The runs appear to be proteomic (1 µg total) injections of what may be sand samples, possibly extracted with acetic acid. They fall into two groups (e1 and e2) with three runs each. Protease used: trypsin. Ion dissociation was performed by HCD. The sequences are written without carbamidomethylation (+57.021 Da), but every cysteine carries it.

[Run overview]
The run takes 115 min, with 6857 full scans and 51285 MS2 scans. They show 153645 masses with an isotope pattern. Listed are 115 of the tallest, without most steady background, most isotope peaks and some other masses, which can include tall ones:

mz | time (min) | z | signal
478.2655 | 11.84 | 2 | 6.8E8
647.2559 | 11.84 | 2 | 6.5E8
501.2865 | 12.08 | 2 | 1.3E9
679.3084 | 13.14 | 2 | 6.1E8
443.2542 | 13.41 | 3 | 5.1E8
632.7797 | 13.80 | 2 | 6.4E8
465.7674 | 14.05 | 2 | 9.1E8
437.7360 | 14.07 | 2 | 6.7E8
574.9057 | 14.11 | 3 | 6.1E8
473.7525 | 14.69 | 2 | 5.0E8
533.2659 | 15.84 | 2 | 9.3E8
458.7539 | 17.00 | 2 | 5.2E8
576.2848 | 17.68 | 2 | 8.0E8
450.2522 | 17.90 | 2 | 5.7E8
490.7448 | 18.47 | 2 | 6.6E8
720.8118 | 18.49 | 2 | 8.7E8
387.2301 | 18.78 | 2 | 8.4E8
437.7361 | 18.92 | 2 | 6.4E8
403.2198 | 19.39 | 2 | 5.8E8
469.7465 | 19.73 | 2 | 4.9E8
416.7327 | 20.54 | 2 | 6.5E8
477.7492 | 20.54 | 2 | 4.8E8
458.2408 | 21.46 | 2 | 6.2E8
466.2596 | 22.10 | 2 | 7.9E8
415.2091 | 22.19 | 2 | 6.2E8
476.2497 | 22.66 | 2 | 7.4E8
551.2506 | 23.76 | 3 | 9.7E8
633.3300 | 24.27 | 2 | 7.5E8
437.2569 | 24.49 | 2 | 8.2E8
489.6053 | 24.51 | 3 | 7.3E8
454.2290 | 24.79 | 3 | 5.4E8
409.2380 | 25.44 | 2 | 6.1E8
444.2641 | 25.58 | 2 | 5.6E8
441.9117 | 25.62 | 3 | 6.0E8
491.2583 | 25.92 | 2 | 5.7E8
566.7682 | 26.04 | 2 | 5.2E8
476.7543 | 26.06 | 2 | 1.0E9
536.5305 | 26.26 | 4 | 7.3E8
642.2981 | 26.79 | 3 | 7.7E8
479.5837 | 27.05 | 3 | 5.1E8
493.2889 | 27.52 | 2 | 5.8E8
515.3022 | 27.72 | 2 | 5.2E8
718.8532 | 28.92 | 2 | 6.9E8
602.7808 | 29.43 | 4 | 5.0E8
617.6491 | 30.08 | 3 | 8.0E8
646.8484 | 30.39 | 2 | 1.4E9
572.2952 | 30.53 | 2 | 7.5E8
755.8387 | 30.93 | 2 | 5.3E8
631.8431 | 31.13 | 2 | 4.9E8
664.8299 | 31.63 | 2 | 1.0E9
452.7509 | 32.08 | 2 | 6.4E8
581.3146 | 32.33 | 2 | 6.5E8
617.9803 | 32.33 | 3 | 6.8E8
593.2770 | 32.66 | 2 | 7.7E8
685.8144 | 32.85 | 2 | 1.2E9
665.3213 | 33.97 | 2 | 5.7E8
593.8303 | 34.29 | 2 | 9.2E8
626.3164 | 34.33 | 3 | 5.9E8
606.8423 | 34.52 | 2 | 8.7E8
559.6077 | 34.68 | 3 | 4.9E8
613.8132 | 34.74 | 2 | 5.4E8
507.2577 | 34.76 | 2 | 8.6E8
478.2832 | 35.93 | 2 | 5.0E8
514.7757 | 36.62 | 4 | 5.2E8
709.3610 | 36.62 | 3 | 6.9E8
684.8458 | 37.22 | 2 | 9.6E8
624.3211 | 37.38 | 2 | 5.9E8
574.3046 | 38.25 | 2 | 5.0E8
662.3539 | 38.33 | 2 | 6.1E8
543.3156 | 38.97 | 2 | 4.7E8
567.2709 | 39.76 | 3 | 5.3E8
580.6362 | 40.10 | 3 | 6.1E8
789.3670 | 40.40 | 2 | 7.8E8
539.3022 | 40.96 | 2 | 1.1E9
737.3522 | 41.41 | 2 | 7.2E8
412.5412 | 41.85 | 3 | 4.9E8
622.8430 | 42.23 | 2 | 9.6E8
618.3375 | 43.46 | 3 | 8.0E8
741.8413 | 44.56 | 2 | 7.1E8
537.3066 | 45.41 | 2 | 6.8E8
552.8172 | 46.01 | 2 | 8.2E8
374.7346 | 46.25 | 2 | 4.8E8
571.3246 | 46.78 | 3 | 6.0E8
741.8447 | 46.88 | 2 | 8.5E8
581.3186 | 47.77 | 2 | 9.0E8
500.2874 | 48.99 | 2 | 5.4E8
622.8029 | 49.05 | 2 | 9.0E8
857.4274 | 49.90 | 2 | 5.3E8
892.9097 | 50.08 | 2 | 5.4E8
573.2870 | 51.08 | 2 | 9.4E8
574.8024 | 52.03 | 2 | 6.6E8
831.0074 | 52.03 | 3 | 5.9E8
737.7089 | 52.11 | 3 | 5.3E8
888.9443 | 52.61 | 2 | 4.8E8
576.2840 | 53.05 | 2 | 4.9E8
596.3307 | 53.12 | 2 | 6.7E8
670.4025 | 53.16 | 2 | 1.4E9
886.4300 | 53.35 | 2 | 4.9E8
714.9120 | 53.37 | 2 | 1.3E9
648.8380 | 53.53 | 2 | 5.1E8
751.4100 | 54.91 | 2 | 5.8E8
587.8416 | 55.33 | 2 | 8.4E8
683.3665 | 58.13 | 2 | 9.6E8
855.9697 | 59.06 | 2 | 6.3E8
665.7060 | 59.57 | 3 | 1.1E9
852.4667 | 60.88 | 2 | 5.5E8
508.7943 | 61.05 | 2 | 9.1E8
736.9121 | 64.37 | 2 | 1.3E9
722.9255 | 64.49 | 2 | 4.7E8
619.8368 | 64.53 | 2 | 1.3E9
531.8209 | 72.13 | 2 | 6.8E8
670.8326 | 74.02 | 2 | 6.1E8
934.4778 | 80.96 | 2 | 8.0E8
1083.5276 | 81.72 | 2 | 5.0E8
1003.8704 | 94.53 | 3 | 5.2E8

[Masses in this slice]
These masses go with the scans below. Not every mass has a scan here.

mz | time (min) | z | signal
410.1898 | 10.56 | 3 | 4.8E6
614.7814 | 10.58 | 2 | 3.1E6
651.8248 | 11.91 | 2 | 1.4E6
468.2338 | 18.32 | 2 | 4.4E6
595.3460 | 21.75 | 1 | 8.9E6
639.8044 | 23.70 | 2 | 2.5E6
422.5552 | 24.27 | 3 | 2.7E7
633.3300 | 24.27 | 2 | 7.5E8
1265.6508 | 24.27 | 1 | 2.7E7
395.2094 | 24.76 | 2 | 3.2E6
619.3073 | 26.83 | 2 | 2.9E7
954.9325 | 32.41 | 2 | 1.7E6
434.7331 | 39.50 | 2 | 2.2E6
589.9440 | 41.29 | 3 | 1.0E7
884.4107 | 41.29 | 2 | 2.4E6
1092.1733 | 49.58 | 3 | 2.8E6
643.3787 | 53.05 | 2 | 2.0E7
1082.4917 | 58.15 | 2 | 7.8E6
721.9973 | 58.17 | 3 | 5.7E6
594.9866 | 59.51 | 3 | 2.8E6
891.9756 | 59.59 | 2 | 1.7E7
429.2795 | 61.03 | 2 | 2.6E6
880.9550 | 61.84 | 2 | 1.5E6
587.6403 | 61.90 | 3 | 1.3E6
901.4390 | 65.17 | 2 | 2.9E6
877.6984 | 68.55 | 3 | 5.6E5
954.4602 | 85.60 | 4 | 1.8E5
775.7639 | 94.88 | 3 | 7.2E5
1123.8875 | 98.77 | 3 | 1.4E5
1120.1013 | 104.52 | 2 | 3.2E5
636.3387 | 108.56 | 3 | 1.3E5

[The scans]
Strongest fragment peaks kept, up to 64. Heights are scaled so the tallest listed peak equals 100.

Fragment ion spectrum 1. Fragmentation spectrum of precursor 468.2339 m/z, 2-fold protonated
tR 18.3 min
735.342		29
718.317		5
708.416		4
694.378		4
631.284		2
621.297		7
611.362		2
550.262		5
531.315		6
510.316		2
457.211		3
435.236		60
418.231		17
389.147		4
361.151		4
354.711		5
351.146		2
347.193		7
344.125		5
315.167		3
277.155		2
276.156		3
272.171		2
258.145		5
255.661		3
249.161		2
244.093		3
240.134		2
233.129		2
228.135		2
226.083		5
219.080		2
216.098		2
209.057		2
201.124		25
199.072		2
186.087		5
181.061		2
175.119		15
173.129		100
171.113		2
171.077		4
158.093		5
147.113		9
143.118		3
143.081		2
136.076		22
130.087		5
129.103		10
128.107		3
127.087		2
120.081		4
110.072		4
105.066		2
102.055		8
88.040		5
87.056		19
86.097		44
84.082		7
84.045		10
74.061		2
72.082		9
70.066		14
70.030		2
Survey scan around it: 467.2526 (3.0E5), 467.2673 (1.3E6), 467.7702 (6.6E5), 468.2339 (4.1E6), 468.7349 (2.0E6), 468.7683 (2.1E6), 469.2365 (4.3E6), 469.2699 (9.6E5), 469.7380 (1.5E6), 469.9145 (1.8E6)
Hits: {"SLNADPYR": "99%"}
Fragment matches: Imm-P (70.066) | Imm-L/I (86.097) | Imm-N (87.056) | Imm-D (88.040) | Imm-Y (136.076) | y1-NH3 (158.093) | a2 (173.129) | y1 (175.119) | int(NA) (186.087) | b2 (201.124) | int(LN) (228.135) | b3 (315.167) | y3 (435.236) | y4 (550.262) | y5 (621.297) | y6-NH3 (718.317) | y6 (735.342)

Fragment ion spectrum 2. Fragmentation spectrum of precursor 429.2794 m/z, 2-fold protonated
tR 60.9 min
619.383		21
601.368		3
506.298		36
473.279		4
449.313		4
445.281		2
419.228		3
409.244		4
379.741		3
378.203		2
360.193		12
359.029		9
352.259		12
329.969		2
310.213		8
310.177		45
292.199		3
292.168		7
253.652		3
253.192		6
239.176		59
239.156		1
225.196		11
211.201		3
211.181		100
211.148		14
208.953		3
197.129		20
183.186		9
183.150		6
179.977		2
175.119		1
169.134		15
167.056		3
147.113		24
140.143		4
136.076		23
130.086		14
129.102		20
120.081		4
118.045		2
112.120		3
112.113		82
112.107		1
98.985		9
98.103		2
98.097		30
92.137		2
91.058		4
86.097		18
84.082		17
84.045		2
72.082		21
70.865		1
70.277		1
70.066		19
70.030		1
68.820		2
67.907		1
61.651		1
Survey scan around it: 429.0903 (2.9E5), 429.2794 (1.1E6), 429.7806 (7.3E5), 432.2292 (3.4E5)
Hits: no peptide assigned

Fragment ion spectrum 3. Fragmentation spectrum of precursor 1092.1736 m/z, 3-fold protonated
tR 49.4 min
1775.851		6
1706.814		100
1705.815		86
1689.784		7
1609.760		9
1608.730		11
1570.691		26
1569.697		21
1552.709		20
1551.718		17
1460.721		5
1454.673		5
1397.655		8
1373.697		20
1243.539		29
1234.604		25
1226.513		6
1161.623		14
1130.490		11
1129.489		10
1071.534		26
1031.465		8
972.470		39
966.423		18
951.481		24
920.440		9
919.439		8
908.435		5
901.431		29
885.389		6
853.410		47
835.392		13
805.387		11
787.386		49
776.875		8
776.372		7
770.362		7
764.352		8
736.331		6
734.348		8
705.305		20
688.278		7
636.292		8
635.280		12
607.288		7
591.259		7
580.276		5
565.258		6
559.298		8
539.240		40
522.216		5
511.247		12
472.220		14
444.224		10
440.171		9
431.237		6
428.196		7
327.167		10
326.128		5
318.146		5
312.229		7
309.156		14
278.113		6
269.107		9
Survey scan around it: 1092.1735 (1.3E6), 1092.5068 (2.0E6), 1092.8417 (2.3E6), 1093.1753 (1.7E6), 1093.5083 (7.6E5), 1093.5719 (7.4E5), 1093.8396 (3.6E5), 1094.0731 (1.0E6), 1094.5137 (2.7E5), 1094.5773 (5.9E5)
Hits: {"MHGNVPGAAMYNPTQPGPGYYVANPMQQQR": "99%"}
Fragment matches: b2 (269.107) | int(YN) (278.113) | int(PGPG) (309.156) | int(PGY) (318.146) | b3 (326.128) | int(PTQ) (327.167) | int(PGAAM) (428.196) | y3 (431.237) | b4 (440.171) | int(PGPGY) (472.220) | a5 (511.247) | b5-NH3 (522.216) | b5 (539.240) | y4 (559.298) | b11 2+ (565.258) | int(PGYYV) (580.276) | int(PGAAMY) (591.259) | int(PGPGYY) (635.280) | b6 (636.292) | b8 (764.352) | y6-NH3 (770.362) | y13 2+ (776.372) | y13 2+ 13C (776.875) | y6 (787.386) | b9 (835.392) | y15 2+ (853.410) | y7 (901.431) | b10 (966.423) | y8 (972.470) | y9 (1071.534) | b11 (1129.489) | b11 13C (1130.490) | b12-NH3 (1226.513) | y10 (1234.604) | b12 (1243.539) | y11 (1397.655) | y12 (1454.673) | y13 (1551.718) | y13 13C (1552.709) | b15 (1569.697) | b15 13C (1570.691) | y15 (1705.815) | y15 13C (1706.814)

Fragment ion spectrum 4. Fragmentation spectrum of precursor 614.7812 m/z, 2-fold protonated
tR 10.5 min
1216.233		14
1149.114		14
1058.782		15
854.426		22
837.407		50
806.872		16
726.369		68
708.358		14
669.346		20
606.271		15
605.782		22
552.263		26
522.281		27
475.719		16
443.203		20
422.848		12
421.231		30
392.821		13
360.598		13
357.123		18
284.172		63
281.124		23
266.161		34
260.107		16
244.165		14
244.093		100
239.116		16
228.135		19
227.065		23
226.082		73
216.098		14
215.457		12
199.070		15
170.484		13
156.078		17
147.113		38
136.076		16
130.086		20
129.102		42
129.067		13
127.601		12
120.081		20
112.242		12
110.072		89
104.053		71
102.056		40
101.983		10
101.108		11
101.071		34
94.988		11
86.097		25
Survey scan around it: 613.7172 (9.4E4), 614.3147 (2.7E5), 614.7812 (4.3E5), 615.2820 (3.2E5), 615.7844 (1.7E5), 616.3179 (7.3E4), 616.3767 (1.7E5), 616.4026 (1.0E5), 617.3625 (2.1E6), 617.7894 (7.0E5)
Hits: {"ENMQGFTHHK": "99%"}
Fragment matches: Imm-Q (101.071) | Imm-K (101.108) | a1 (102.056) | Imm-M (104.053) | Imm-H (110.072) | Imm-F (120.081) | y1-H2O (129.102) | y1-NH3 (130.086) | y1 (147.113) | a2 (216.098) | b2-H2O (226.082) | b2-NH3 (227.065) | int(TH) (239.116) | b2 (244.093) | int(MQ) (260.107) | y2-H2O (266.161) | y2 (284.172) | b3-H2O (357.123) | y3 (421.231) | int(GFTH) (443.203) | y4 (522.281) | parent-NH3 2+ (606.271) | y5 (669.346) | y6-H2O (708.358) | y6 (726.369) | y7-NH3 (837.407) | y7 (854.426)

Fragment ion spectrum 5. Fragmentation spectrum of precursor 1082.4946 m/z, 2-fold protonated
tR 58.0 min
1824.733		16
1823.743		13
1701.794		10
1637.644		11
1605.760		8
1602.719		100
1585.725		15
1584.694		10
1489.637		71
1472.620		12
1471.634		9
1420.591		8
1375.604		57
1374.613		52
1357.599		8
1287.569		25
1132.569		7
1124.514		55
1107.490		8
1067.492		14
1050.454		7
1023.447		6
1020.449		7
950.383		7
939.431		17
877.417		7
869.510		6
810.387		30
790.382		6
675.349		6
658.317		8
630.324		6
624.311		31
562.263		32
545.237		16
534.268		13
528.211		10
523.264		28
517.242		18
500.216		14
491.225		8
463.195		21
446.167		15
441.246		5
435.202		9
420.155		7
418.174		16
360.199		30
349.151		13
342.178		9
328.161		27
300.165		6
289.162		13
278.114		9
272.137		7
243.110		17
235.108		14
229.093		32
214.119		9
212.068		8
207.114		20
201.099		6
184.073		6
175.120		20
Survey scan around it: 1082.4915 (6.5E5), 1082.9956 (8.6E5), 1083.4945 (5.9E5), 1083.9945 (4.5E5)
Hits: {"AYNNVLDSYGQEWTYANR": "99%"}
Fragment matches: y1 (175.120) | int(NN-CO) (201.099) | a2 (207.114) | int(NV) (214.119) | int(NN) (229.093) | b2 (235.108) | y2-NH3 (272.137) | int(YN) (278.114) | y2 (289.162) | int(NNV) (328.161) | b3 (349.151) | y3 (360.199) | a4 (435.202) | int(NNVL) (441.246) | b4-NH3 (446.167) | b4 (463.195) | int(YNNV) (491.225) | y4 (523.264) | a5 (534.268) | b5-NH3 (545.237) | b5 (562.263) | y5 (624.311) | b6-NH3 (658.317) | b6 (675.349) | b7 (790.382) | y6 (810.387) | b8 (877.417) | y7 (939.431) | b9-NH3 (1023.447) | y8-NH3 (1050.454) | y8 (1067.492) | y9-NH3 (1107.490) | y9 (1124.514) | y10 (1287.569) | y11-NH3 (1357.599) | y11 (1374.613) | y11 13C (1375.604) | y12-H2O (1471.634) | y12-NH3 (1472.620) | y12 (1489.637) | y13-H2O (1584.694) | y13 (1602.719) | y14 (1701.794)

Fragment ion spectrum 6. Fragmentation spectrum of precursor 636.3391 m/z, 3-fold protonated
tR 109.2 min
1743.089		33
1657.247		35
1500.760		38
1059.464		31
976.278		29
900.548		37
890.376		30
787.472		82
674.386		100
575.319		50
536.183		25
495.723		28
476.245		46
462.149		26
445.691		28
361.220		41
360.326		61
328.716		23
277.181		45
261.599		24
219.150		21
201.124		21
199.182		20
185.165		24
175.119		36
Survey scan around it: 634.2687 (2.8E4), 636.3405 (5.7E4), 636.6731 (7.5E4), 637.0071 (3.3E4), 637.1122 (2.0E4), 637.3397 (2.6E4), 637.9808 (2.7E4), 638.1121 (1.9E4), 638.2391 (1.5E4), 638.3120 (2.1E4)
Hits: {"FVCDLDASVLLVVDSVR": "90%"}
Fragment matches: y1 (175.119) | a2 (219.150) | y3 (361.220) | y4 (476.245) | y5 (575.319) | y6 (674.386) | y7 (787.472) | b8-H2O (890.376) | y8 (900.548)

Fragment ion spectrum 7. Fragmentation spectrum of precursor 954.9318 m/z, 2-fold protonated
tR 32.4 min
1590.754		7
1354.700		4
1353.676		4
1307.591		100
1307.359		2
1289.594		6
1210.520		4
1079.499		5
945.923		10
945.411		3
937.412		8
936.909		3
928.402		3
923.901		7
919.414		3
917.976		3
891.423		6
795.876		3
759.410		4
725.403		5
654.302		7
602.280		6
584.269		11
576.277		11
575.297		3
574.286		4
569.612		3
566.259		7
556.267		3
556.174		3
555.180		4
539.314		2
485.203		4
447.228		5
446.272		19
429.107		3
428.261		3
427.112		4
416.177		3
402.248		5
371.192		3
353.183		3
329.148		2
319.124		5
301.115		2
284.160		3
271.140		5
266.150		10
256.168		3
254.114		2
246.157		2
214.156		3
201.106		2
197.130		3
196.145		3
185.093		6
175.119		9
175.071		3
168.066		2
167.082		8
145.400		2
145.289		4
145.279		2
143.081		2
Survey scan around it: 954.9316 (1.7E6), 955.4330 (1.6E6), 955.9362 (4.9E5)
Hits: {"SSGSPSVPMSTSIDEGGASR": "99%"}
Fragment matches: int(SP-H2O) (167.082) | b2 (175.071) | y1 (175.119) | int(SP) (185.093) | int(VP) (197.130) | int(PSV-H2O) (266.150) | int(PSV) (284.160) | b4-H2O (301.115) | b4 (319.124) | int(SGSP) (329.148) | int(SPSV) (371.192) | b5 (416.177) | y5 (447.228) | b6-H2O (485.203) | a7 (574.286) | y6 (576.277) | b7-H2O (584.269) | b7 (602.280) | y13 2+ (654.302) | y16 2+ (795.876) | y9 (891.423) | parent-H2O 2+ (945.923) | y11 (1079.499) | y12 (1210.520) | y13-H2O (1289.594) | y13 (1307.591) | y16 (1590.754)

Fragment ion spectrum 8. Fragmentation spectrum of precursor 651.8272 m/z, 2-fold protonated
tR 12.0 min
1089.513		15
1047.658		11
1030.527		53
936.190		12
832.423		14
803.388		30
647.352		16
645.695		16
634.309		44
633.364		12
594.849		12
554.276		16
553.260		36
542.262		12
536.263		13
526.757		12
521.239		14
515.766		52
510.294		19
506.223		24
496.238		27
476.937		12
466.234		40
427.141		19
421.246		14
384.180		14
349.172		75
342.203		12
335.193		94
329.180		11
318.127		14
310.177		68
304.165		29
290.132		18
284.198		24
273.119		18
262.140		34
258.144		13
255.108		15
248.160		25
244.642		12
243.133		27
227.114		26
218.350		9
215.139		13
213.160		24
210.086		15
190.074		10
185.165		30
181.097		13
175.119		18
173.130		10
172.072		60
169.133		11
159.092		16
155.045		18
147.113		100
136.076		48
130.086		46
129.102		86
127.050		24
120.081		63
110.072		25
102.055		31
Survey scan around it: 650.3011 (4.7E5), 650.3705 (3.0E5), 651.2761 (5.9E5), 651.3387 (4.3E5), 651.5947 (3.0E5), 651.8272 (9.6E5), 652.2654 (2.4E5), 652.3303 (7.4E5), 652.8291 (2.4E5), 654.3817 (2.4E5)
Hits: {"GNTPTNAHSIYK": "99%"}
Fragment matches: Imm-H (110.072) | y1-H2O (129.102) | y1-NH3 (130.086) | Imm-Y (136.076) | y1 (147.113) | b2-NH3 (155.045) | b2 (172.072) | b3-H2O (255.108) | b3 (273.119) | y2 (310.177) | y4 (510.294) | y9 2+ (515.766) | y5 (647.352) | y7 (832.423) | y9 (1030.527)

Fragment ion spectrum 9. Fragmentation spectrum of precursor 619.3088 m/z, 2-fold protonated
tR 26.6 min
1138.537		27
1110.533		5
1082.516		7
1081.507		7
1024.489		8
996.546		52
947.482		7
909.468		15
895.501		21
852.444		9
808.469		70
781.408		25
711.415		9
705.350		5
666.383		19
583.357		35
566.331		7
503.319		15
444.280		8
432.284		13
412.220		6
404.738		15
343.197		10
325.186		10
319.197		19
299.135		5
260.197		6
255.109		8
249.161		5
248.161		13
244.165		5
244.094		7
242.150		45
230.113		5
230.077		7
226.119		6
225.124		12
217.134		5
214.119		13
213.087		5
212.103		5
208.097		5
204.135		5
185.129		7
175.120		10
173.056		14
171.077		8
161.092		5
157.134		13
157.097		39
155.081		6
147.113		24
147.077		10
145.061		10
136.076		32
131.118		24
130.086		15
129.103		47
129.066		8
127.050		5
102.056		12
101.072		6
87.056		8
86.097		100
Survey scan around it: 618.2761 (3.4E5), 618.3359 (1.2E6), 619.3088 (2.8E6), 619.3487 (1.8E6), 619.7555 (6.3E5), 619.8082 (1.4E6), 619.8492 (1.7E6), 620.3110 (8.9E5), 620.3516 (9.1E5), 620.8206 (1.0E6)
Hits: {"VGGN[Deamidated]GADYALATK": "99%"}
Fragment matches: Imm-L/I (86.097) | int(GA-CO) (101.072) | int(GA) (129.066) | a2 (129.103) | y1-NH3 (130.086) | Imm-Y (136.076) | int(GN[Deamidated]-CO) (145.061) | y1 (147.113) | b2 (157.097) | int(AL-CO) (157.134) | int(GN[Deamidated]) (173.056) | int(AL) (185.129) | b3 (214.119) | int(GGN[Deamidated]) (230.077) | int(N[Deamidated]GA) (244.094) | y2 (248.161) | y3 (319.197) | y4 (432.284) | y5 (503.319) | y6 (666.383) | y7 (781.408) | y8 (852.444) | y9 (909.468) | y10 (1024.489) | y11 (1081.507) | y11 13C (1082.516) | y12 (1138.537)

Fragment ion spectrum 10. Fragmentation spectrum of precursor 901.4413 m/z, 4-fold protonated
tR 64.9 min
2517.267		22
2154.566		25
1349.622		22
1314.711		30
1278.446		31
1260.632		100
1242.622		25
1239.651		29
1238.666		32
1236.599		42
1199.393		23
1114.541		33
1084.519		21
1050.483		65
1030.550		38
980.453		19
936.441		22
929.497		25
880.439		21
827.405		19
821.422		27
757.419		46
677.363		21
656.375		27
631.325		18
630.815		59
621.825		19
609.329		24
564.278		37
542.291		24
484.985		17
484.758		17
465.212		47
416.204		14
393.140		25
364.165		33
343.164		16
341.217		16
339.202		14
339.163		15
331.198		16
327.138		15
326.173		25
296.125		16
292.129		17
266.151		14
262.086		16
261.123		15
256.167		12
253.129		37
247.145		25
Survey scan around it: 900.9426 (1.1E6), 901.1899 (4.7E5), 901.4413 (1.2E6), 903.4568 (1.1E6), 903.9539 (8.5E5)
Hits: {"LNISNVQSNLTYNDIETEYQPIDNGSIVTCGK picked at isotope +3": "85%"}
Fragment matches: int(PID) (326.173) | int(QPI) (339.202) | b3 (341.217) | y3 (364.165) | int(YND) (393.140) | y4 (465.212) | b5 (542.291) | y5 (564.278) | y12 2+ (630.815) | y6 (677.363) | y8 (821.422) | y10 (1050.483) | y12-H2O (1242.622) | y12 (1260.632)

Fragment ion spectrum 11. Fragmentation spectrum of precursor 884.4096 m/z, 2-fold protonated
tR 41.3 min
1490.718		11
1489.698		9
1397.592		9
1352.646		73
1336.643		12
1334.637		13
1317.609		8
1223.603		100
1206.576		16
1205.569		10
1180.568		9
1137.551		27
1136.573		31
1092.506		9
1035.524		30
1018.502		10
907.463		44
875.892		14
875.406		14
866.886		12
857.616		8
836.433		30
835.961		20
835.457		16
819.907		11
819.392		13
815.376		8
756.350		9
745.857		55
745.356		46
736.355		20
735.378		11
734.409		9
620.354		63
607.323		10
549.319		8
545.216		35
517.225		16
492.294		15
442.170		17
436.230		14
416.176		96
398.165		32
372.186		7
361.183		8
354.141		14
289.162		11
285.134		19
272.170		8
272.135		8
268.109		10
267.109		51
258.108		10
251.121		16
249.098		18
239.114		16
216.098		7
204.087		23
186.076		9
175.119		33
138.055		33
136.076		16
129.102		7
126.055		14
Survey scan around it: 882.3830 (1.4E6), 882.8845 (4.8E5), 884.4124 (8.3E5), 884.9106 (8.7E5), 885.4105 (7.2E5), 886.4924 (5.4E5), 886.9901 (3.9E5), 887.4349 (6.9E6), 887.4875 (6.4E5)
Hits: {"MFHESTQATDALFNR": "99%"}
Fragment matches: y1 (175.119) | int(HE-CO) (239.114) | int(HE-H2O) (249.098) | a2 (251.121) | int(HE) (267.109) | y2-NH3 (272.135) | int(FH) (285.134) | y2 (289.162) | int(HES) (354.141) | b3-H2O (398.165) | b3 (416.176) | y3 (436.230) | b9 2+ (517.225) | b4 (545.216) | y4 (549.319) | y5 (620.354) | y6 (735.378) | y13-H2O 2+ (736.355) | y13 2+ (745.356) | y13 2+ 13C (745.857) | y7-NH3 (819.392) | y7 (836.433) | parent-H2O 2+ (875.406) | parent-NH3 2+ (875.892) | y8 (907.463) | y9-NH3 (1018.502) | y9 (1035.524) | y10 (1136.573) | y11-NH3 (1206.576) | y11 (1223.603) | y12-H2O (1334.637) | y12 (1352.646) | y13 (1489.698)

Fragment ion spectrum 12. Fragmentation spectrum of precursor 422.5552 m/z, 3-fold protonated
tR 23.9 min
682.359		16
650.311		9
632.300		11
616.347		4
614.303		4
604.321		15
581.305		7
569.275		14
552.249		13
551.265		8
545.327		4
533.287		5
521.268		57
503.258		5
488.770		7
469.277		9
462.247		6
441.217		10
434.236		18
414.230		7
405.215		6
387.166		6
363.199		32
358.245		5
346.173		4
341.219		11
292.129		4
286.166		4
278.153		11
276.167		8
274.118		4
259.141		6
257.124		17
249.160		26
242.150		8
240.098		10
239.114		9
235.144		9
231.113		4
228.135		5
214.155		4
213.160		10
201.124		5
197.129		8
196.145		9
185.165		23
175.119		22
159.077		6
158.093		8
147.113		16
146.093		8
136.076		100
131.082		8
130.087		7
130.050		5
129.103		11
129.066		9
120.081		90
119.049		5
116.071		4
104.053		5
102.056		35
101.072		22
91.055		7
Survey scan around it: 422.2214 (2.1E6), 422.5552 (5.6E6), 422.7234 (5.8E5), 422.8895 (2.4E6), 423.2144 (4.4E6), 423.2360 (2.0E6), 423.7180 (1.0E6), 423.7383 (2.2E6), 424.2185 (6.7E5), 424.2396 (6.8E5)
Hits: {"LVQQFESASTR": "99%"}
Fragment matches: Imm-Q (101.072) | Imm-E (102.056) | Imm-F (120.081) | y1-NH3 (158.093) | y1 (175.119) | a2 (185.165) | b2 (213.160) | y2-NH3 (259.141) | y2 (276.167) | b3 (341.219) | y3-NH3 (346.173) | y3 (363.199) | y4 (434.236) | b4 (469.277) | y5-H2O (503.258) | y5 (521.268) | b5 (616.347) | y6-H2O (632.300) | y6 (650.311)

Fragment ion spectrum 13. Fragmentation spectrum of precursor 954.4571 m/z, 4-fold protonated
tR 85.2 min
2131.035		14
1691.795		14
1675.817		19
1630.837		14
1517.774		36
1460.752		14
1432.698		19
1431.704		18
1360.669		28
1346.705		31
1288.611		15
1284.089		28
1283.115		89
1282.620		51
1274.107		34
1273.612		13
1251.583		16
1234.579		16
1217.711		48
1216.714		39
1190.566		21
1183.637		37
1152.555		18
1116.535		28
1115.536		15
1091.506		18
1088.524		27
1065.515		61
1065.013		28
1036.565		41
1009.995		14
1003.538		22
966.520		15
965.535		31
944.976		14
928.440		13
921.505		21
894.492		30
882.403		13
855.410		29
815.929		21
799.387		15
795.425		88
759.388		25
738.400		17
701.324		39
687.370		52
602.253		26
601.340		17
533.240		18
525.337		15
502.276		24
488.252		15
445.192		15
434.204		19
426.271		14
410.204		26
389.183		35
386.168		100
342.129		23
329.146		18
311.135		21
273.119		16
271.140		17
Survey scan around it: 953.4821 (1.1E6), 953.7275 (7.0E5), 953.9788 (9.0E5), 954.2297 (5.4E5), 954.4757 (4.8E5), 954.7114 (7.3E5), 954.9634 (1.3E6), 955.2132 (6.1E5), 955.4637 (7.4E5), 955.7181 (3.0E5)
Hits: {"[Acetyl]-ASQGFSVYVGNVPYQGTEEEIGNYFAAVGHVNNVR": "99%"}
Fragment matches: int(VGN) (271.140) | int(SQG) (273.119) | b3-H2O (311.135) | b3 (329.146) | b4 (386.168) | int(PYQ) (389.183) | int(YVGN) (434.204) | int(VPYQ) (488.252) | y4 (502.276) | b5 (533.240) | y5 (601.340) | b6-H2O (602.253) | b7-H2O (701.324) | y6 (738.400) | y14 2+ (759.388) | y7 (795.425) | y15 2+ (815.929) | y23 3+ (855.410) | b8 (882.403) | y8 (894.492) | y17 2+ (944.976) | y9 (965.535) | y10 (1036.565) | y20 2+ (1088.524) | b11 (1152.555) | y11 (1183.637) | y34 3+ (1234.579) | b12 (1251.583) | y23-H2O 2+ (1273.612) | y23-NH3 2+ (1274.107) | y23 2+ (1282.620) | y23 2+ 13C (1283.115) | y12 (1346.705) | y13 (1460.752) | y14 (1517.774) | y15 (1630.837)

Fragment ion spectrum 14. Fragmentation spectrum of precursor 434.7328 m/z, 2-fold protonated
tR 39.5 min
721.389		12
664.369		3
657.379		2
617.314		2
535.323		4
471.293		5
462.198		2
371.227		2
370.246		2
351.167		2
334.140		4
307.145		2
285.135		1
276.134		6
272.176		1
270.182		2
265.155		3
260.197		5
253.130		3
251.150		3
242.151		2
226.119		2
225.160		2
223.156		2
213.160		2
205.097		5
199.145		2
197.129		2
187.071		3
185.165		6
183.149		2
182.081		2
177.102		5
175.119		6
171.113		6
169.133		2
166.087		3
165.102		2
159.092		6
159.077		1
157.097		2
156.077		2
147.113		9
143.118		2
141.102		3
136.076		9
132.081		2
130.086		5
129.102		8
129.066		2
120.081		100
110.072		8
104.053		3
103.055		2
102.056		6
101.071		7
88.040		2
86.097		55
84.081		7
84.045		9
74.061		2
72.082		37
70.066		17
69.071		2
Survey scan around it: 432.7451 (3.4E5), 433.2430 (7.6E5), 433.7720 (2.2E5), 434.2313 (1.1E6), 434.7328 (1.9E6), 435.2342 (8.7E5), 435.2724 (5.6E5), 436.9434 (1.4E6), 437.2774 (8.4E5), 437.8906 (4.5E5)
Hits: {"FGEFQLK": "99%"}
Fragment matches: Imm-E-H2O (84.045) | Imm-K-NH3 (84.081) | Imm-L/I (86.097) | Imm-Q (101.071) | Imm-E (102.056) | Imm-F (120.081) | y1-H2O (129.102) | y1-NH3 (130.086) | y1 (147.113) | int(GE-CO) (159.077) | a2 (177.102) | int(GE) (187.071) | b2 (205.097) | int(QL) (242.151) | y2 (260.197) | int(FQ) (276.134) | b3 (334.140) | y3-H2O (370.246) | y3-NH3 (371.227) | int(GEFQ) (462.198) | y4 (535.323) | y5 (664.369) | y6 (721.389)

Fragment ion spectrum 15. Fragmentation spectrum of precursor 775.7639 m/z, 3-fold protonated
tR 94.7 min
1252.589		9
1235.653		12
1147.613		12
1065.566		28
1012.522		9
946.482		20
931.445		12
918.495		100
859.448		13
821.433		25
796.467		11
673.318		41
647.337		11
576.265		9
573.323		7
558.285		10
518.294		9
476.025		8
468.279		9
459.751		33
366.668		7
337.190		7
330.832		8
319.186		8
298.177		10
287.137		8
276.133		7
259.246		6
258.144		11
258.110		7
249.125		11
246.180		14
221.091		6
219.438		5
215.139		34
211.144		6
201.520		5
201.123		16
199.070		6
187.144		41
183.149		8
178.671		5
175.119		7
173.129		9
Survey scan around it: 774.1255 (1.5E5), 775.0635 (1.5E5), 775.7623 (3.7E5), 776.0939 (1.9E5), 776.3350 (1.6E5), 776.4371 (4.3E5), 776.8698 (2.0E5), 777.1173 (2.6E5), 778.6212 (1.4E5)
Hits: {"TIISAQSLLYGLFPPSLYDVK": "90%"}
Fragment matches: int(IS-CO) (173.129) | a2 (187.144) | int(IS) (201.123) | b2 (215.139) | int(YG) (221.091) | y2 (246.180) | int(SAQ) (287.137) | int(PSL) (298.177) | y5 2+ (319.186) | y8 2+ (459.751) | b5-H2O (468.279) | int(PSLYD) (576.265) | int(PPSLYD) (673.318) | b8-H2O (796.467) | y7 (821.433) | y8 (918.495) | y9 (1065.566) | b11 (1147.613) | y11 (1235.653)

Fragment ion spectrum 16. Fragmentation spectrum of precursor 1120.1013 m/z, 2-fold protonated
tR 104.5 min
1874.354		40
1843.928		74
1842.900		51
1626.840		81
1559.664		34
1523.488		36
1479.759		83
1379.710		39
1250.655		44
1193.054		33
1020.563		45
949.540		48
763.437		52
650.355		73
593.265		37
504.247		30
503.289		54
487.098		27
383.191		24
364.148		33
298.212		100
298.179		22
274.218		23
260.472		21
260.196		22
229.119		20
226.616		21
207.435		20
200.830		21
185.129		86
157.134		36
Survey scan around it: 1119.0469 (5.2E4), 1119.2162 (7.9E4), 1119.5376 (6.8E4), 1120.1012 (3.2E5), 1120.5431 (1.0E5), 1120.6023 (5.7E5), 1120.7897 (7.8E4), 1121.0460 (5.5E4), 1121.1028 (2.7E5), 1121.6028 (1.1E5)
Hits: {"LALVSEFTQETASVIFGGEIK": "99%"}
Fragment matches: a2 (157.134) | b2 (185.129) | y2 (260.196) | b3 (298.212) | int(SEF) (364.148) | y5 (503.289) | y6 (650.355) | y7 (763.437) | y9 (949.540) | y10 (1020.563) | y12 (1250.655) | y14 (1479.759) | y15 (1626.840) | y17 (1842.900)

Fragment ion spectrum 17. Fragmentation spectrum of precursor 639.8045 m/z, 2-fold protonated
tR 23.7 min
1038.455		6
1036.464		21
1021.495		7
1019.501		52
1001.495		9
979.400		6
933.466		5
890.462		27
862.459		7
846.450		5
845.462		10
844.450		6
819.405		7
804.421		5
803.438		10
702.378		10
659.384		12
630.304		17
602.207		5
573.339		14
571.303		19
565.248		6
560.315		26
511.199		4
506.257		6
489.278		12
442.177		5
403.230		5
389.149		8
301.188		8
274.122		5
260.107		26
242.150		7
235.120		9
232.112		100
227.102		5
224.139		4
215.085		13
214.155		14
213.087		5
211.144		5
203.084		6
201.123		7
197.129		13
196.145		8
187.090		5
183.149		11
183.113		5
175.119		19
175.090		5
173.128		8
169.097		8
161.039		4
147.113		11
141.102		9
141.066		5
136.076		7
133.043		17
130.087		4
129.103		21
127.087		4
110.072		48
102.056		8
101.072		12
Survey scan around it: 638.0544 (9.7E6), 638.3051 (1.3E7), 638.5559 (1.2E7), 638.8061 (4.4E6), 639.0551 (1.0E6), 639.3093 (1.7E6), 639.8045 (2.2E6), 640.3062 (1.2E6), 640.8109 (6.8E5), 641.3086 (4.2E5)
Hits: {"CVESTEGLVER": "99%"}
Fragment matches: Imm-E (102.056) | a1 (133.043) | y1 (175.119) | a2 (232.112) | b2 (260.107) | b3 (389.149) | y3 (403.230) | y5 (573.339) | y6 (702.378) | y8 (890.462) | y9-H2O (1001.495) | y9 (1019.501)

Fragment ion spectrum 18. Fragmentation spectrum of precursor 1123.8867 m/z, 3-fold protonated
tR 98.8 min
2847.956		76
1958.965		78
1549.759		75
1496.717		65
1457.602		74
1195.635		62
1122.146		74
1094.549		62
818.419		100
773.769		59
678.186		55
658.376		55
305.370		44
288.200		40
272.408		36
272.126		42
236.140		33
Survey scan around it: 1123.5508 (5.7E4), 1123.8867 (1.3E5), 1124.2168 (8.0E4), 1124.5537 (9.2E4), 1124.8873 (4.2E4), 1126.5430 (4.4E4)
Hits: {"DGVPLSMGGLYHAIFSDLGDQTYLCQLEIR picked at isotope +1": "45%", "DGVPLSMGGLYHAIFSDLGDQ[Deamidated]TYLCQLEIR": "10%"}
Fragment matches, assuming the first: b3 (272.126) | y2 (288.200) | y5 (658.376) | y6 (818.419) | y8 (1094.549) | y9 (1195.635)

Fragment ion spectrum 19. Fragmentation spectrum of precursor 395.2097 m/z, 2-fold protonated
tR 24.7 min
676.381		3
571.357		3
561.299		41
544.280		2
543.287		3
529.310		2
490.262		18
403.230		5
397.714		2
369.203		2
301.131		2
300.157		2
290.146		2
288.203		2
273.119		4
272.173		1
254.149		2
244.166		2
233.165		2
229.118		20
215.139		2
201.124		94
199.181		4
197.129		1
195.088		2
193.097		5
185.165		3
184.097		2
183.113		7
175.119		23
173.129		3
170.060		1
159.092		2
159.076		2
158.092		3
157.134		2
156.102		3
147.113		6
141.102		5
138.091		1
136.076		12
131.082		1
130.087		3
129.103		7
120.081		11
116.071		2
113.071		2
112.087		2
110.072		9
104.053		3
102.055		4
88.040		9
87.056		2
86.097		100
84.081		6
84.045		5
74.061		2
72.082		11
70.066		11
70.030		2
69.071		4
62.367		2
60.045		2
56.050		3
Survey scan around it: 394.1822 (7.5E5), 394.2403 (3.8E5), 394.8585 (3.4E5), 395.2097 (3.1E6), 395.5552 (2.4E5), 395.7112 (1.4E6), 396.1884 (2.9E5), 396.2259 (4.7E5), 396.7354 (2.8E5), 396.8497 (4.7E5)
Hits: {"DLASLDR": "98%"}
Fragment matches: Imm-S (60.045) | Imm-L/I (86.097) | a1 (88.040) | Imm-R-NH3 (112.087) | int(AS-CO) (131.082) | y1-NH3 (158.092) | int(AS) (159.076) | y1 (175.119) | a2 (201.124) | b2 (229.118) | y2-NH3 (273.119) | y2 (290.146) | b3 (300.157) | y3 (403.230) | y4 (490.262) | y5-H2O (543.287) | y5 (561.299)

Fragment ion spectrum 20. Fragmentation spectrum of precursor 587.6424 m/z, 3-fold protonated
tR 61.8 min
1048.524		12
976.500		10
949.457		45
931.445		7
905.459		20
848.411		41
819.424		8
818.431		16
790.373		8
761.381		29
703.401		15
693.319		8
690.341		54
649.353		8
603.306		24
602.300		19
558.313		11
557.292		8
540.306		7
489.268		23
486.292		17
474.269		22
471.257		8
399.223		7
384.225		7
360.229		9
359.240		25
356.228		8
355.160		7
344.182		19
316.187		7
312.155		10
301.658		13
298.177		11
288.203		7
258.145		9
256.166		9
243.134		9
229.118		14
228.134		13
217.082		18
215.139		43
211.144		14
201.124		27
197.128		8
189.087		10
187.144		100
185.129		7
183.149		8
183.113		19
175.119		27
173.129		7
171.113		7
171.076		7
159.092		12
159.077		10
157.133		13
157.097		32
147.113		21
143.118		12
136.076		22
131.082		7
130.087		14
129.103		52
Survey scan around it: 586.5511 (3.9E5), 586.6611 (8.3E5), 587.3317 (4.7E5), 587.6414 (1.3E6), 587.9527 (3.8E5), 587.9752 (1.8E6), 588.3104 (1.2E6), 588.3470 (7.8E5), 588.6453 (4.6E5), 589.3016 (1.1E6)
Hits: {"GVVGALSEVTSASEDALR": "99%"}
Fragment matches: a2 (129.103) | b2 (157.097) | y1 (175.119) | int(VGA) (228.134) | b3 (256.166) | y2 (288.203) | a5 (356.228) | y3 (359.240) | b5 (384.225) | y4 (474.269) | y5 (603.306) | y6 (690.341) | y7 (761.381) | y8 (848.411) | y9-H2O (931.445) | y9 (949.457) | y10 (1048.524)

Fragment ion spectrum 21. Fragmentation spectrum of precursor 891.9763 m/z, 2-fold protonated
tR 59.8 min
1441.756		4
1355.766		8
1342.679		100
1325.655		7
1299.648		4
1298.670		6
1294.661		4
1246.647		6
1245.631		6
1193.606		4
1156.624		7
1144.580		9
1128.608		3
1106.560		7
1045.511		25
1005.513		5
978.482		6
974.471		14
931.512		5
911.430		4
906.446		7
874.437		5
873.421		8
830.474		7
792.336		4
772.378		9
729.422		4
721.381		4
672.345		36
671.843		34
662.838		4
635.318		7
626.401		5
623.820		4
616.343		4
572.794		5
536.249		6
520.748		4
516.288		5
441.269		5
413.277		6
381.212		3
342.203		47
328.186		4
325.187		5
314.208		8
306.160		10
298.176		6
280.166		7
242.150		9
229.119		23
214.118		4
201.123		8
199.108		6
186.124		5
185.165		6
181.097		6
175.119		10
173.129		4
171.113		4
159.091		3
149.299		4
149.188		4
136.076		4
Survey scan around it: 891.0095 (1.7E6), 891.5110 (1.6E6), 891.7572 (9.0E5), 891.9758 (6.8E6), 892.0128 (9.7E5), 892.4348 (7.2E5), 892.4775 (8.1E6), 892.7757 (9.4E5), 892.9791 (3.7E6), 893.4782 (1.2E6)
Hits: {"LDIVPTVATTHVTEMR": "99%"}
Fragment matches: int(VA) (171.113) | y1 (175.119) | int(PT-H2O) (181.097) | int(PT) (199.108) | a2 (201.123) | b2 (229.119) | int(VPT-H2O) (280.166) | int(VPT) (298.176) | y2 (306.160) | a3 (314.208) | int(DIV) (328.186) | b3 (342.203) | a4 (413.277) | b4 (441.269) | y4 (536.249) | y10 2+ (572.794) | y5 (635.318) | y12-H2O 2+ (662.838) | y12 2+ (671.843) | y12 2+ 13C (672.345) | y13 2+ (721.381) | y6 (772.378) | y7 (873.421) | y8 (974.471) | y9 (1045.511) | y10 (1144.580) | y11 (1245.631) | y12-NH3 (1325.655) | y12 (1342.679) | y13 (1441.756)

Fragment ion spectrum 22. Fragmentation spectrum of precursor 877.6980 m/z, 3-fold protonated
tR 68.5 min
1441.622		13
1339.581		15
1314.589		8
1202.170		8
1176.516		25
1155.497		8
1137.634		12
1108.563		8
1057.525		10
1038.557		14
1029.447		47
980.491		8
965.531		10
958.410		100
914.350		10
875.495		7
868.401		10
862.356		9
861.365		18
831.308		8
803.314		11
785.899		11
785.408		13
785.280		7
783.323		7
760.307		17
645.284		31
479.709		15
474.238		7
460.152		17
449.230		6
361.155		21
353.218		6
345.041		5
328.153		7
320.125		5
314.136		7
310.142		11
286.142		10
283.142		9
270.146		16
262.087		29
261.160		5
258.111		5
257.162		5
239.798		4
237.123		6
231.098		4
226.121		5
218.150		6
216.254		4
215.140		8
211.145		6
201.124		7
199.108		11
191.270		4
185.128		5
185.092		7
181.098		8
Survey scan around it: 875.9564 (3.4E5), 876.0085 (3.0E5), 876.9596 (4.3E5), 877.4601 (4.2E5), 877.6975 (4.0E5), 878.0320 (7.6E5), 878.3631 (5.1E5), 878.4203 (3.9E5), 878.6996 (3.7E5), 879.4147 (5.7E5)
Hits: {"TCVPSCDQGWTYFAPTDFCYR": "90%"}
Fragment matches: int(PT-H2O) (181.098) | int(PS) (185.092) | int(PT) (199.108) | b2 (262.087) | int(APT) (270.146) | int(PTD) (314.136) | b3 (361.155) | int(PSCD) (460.152) | y7 2+ (479.709) | y4 (645.284) | y5 (760.307) | y6 (861.365) | y7 (958.410) | y8 (1029.447) | y9 (1176.516) | y10 (1339.581)

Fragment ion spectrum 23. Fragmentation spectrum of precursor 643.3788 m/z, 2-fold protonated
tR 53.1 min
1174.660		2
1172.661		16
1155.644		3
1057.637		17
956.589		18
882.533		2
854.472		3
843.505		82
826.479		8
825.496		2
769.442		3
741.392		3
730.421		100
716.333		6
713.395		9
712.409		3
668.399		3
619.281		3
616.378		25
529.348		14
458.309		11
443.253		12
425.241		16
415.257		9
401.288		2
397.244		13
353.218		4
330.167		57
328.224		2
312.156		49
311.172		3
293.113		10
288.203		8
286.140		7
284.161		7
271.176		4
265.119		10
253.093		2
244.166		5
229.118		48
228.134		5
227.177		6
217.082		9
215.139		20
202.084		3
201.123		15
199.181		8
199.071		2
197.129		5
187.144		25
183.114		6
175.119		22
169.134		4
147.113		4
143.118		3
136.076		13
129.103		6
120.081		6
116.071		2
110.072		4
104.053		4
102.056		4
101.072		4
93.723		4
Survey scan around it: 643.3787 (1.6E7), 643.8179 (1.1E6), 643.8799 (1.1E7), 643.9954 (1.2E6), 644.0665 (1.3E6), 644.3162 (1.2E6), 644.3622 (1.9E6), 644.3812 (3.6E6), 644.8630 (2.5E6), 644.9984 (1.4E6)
Hits: {"IDTLINSAGILR": "99%"}
Fragment matches: y1 (175.119) | int(TL-CO) (187.144) | int(TL-H2O) (197.129) | int(DT-H2O) (199.071) | int(LI-CO) (199.181) | a2 (201.123) | int(NS) (202.084) | int(TL) (215.139) | int(DT) (217.082) | int(LI) (227.177) | int(IN) (228.134) | b2 (229.118) | y2-NH3 (271.176) | y2 (288.203) | b3-H2O (312.156) | int(TLI) (328.224) | b3 (330.167) | y3 (401.288) | a4 (415.257) | b4-H2O (425.241) | b4 (443.253) | y4 (458.309) | y5 (529.348) | y6 (616.378) | y7-H2O (712.409) | y7-NH3 (713.395) | y7 (730.421) | y8-H2O (825.496) | y8-NH3 (826.479) | y8 (843.505) | y9 (956.589) | y10 (1057.637) | y11-NH3 (1155.644) | y11 (1172.661)

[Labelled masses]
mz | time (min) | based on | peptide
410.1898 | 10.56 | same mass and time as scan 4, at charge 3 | ENMQGFTHHK
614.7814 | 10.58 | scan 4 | ENMQGFTHHK
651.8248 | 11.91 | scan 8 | GNTPTNAHSIYK
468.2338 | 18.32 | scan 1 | SLNADPYR
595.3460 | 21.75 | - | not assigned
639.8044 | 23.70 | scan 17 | CVESTEGLVER
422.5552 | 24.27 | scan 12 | LVQQFESASTR
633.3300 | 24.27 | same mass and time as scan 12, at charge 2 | LVQQFESASTR
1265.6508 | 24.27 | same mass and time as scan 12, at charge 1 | LVQQFESASTR
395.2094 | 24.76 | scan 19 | DLASLDR
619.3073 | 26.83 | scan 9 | VGGN[Deamidated]GADYALATK
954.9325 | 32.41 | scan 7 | SSGSPSVPMSTSIDEGGASR
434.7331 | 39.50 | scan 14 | FGEFQLK
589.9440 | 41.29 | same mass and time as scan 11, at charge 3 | MFHESTQATDALFNR
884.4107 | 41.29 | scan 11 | MFHESTQATDALFNR
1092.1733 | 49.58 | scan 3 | MHGNVPGAAMYNPTQPGPGYYVANPMQQQR
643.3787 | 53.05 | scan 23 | IDTLINSAGILR
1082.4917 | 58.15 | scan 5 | AYNNVLDSYGQEWTYANR
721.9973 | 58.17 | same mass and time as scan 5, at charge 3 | AYNNVLDSYGQEWTYANR
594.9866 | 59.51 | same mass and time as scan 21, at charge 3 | LDIVPTVATTHVTEMR
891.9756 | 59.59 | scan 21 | LDIVPTVATTHVTEMR
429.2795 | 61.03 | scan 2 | not assigned
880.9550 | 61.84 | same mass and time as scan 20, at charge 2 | GVVGALSEVTSASEDALR
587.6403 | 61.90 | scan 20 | GVVGALSEVTSASEDALR
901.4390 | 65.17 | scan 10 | LNISNVQSNLTYNDIETEYQPIDNGSIVTCGK picked at isotope +3
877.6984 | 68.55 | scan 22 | TCVPSCDQGWTYFAPTDFCYR
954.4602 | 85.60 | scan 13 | [Acetyl]-ASQGFSVYVGNVPYQGTEEEIGNYFAAVGHVNNVR
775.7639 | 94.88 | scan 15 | TIISAQSLLYGLFPPSLYDVK
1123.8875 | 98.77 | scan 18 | DGVPLSMGGLYHAIFSDLGDQTYLCQLEIR picked at isotope +1 (only a guess)
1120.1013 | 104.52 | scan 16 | LALVSEFTQETASVIFGGEIK
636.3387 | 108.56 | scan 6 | FVCDLDASVLLVVDSVR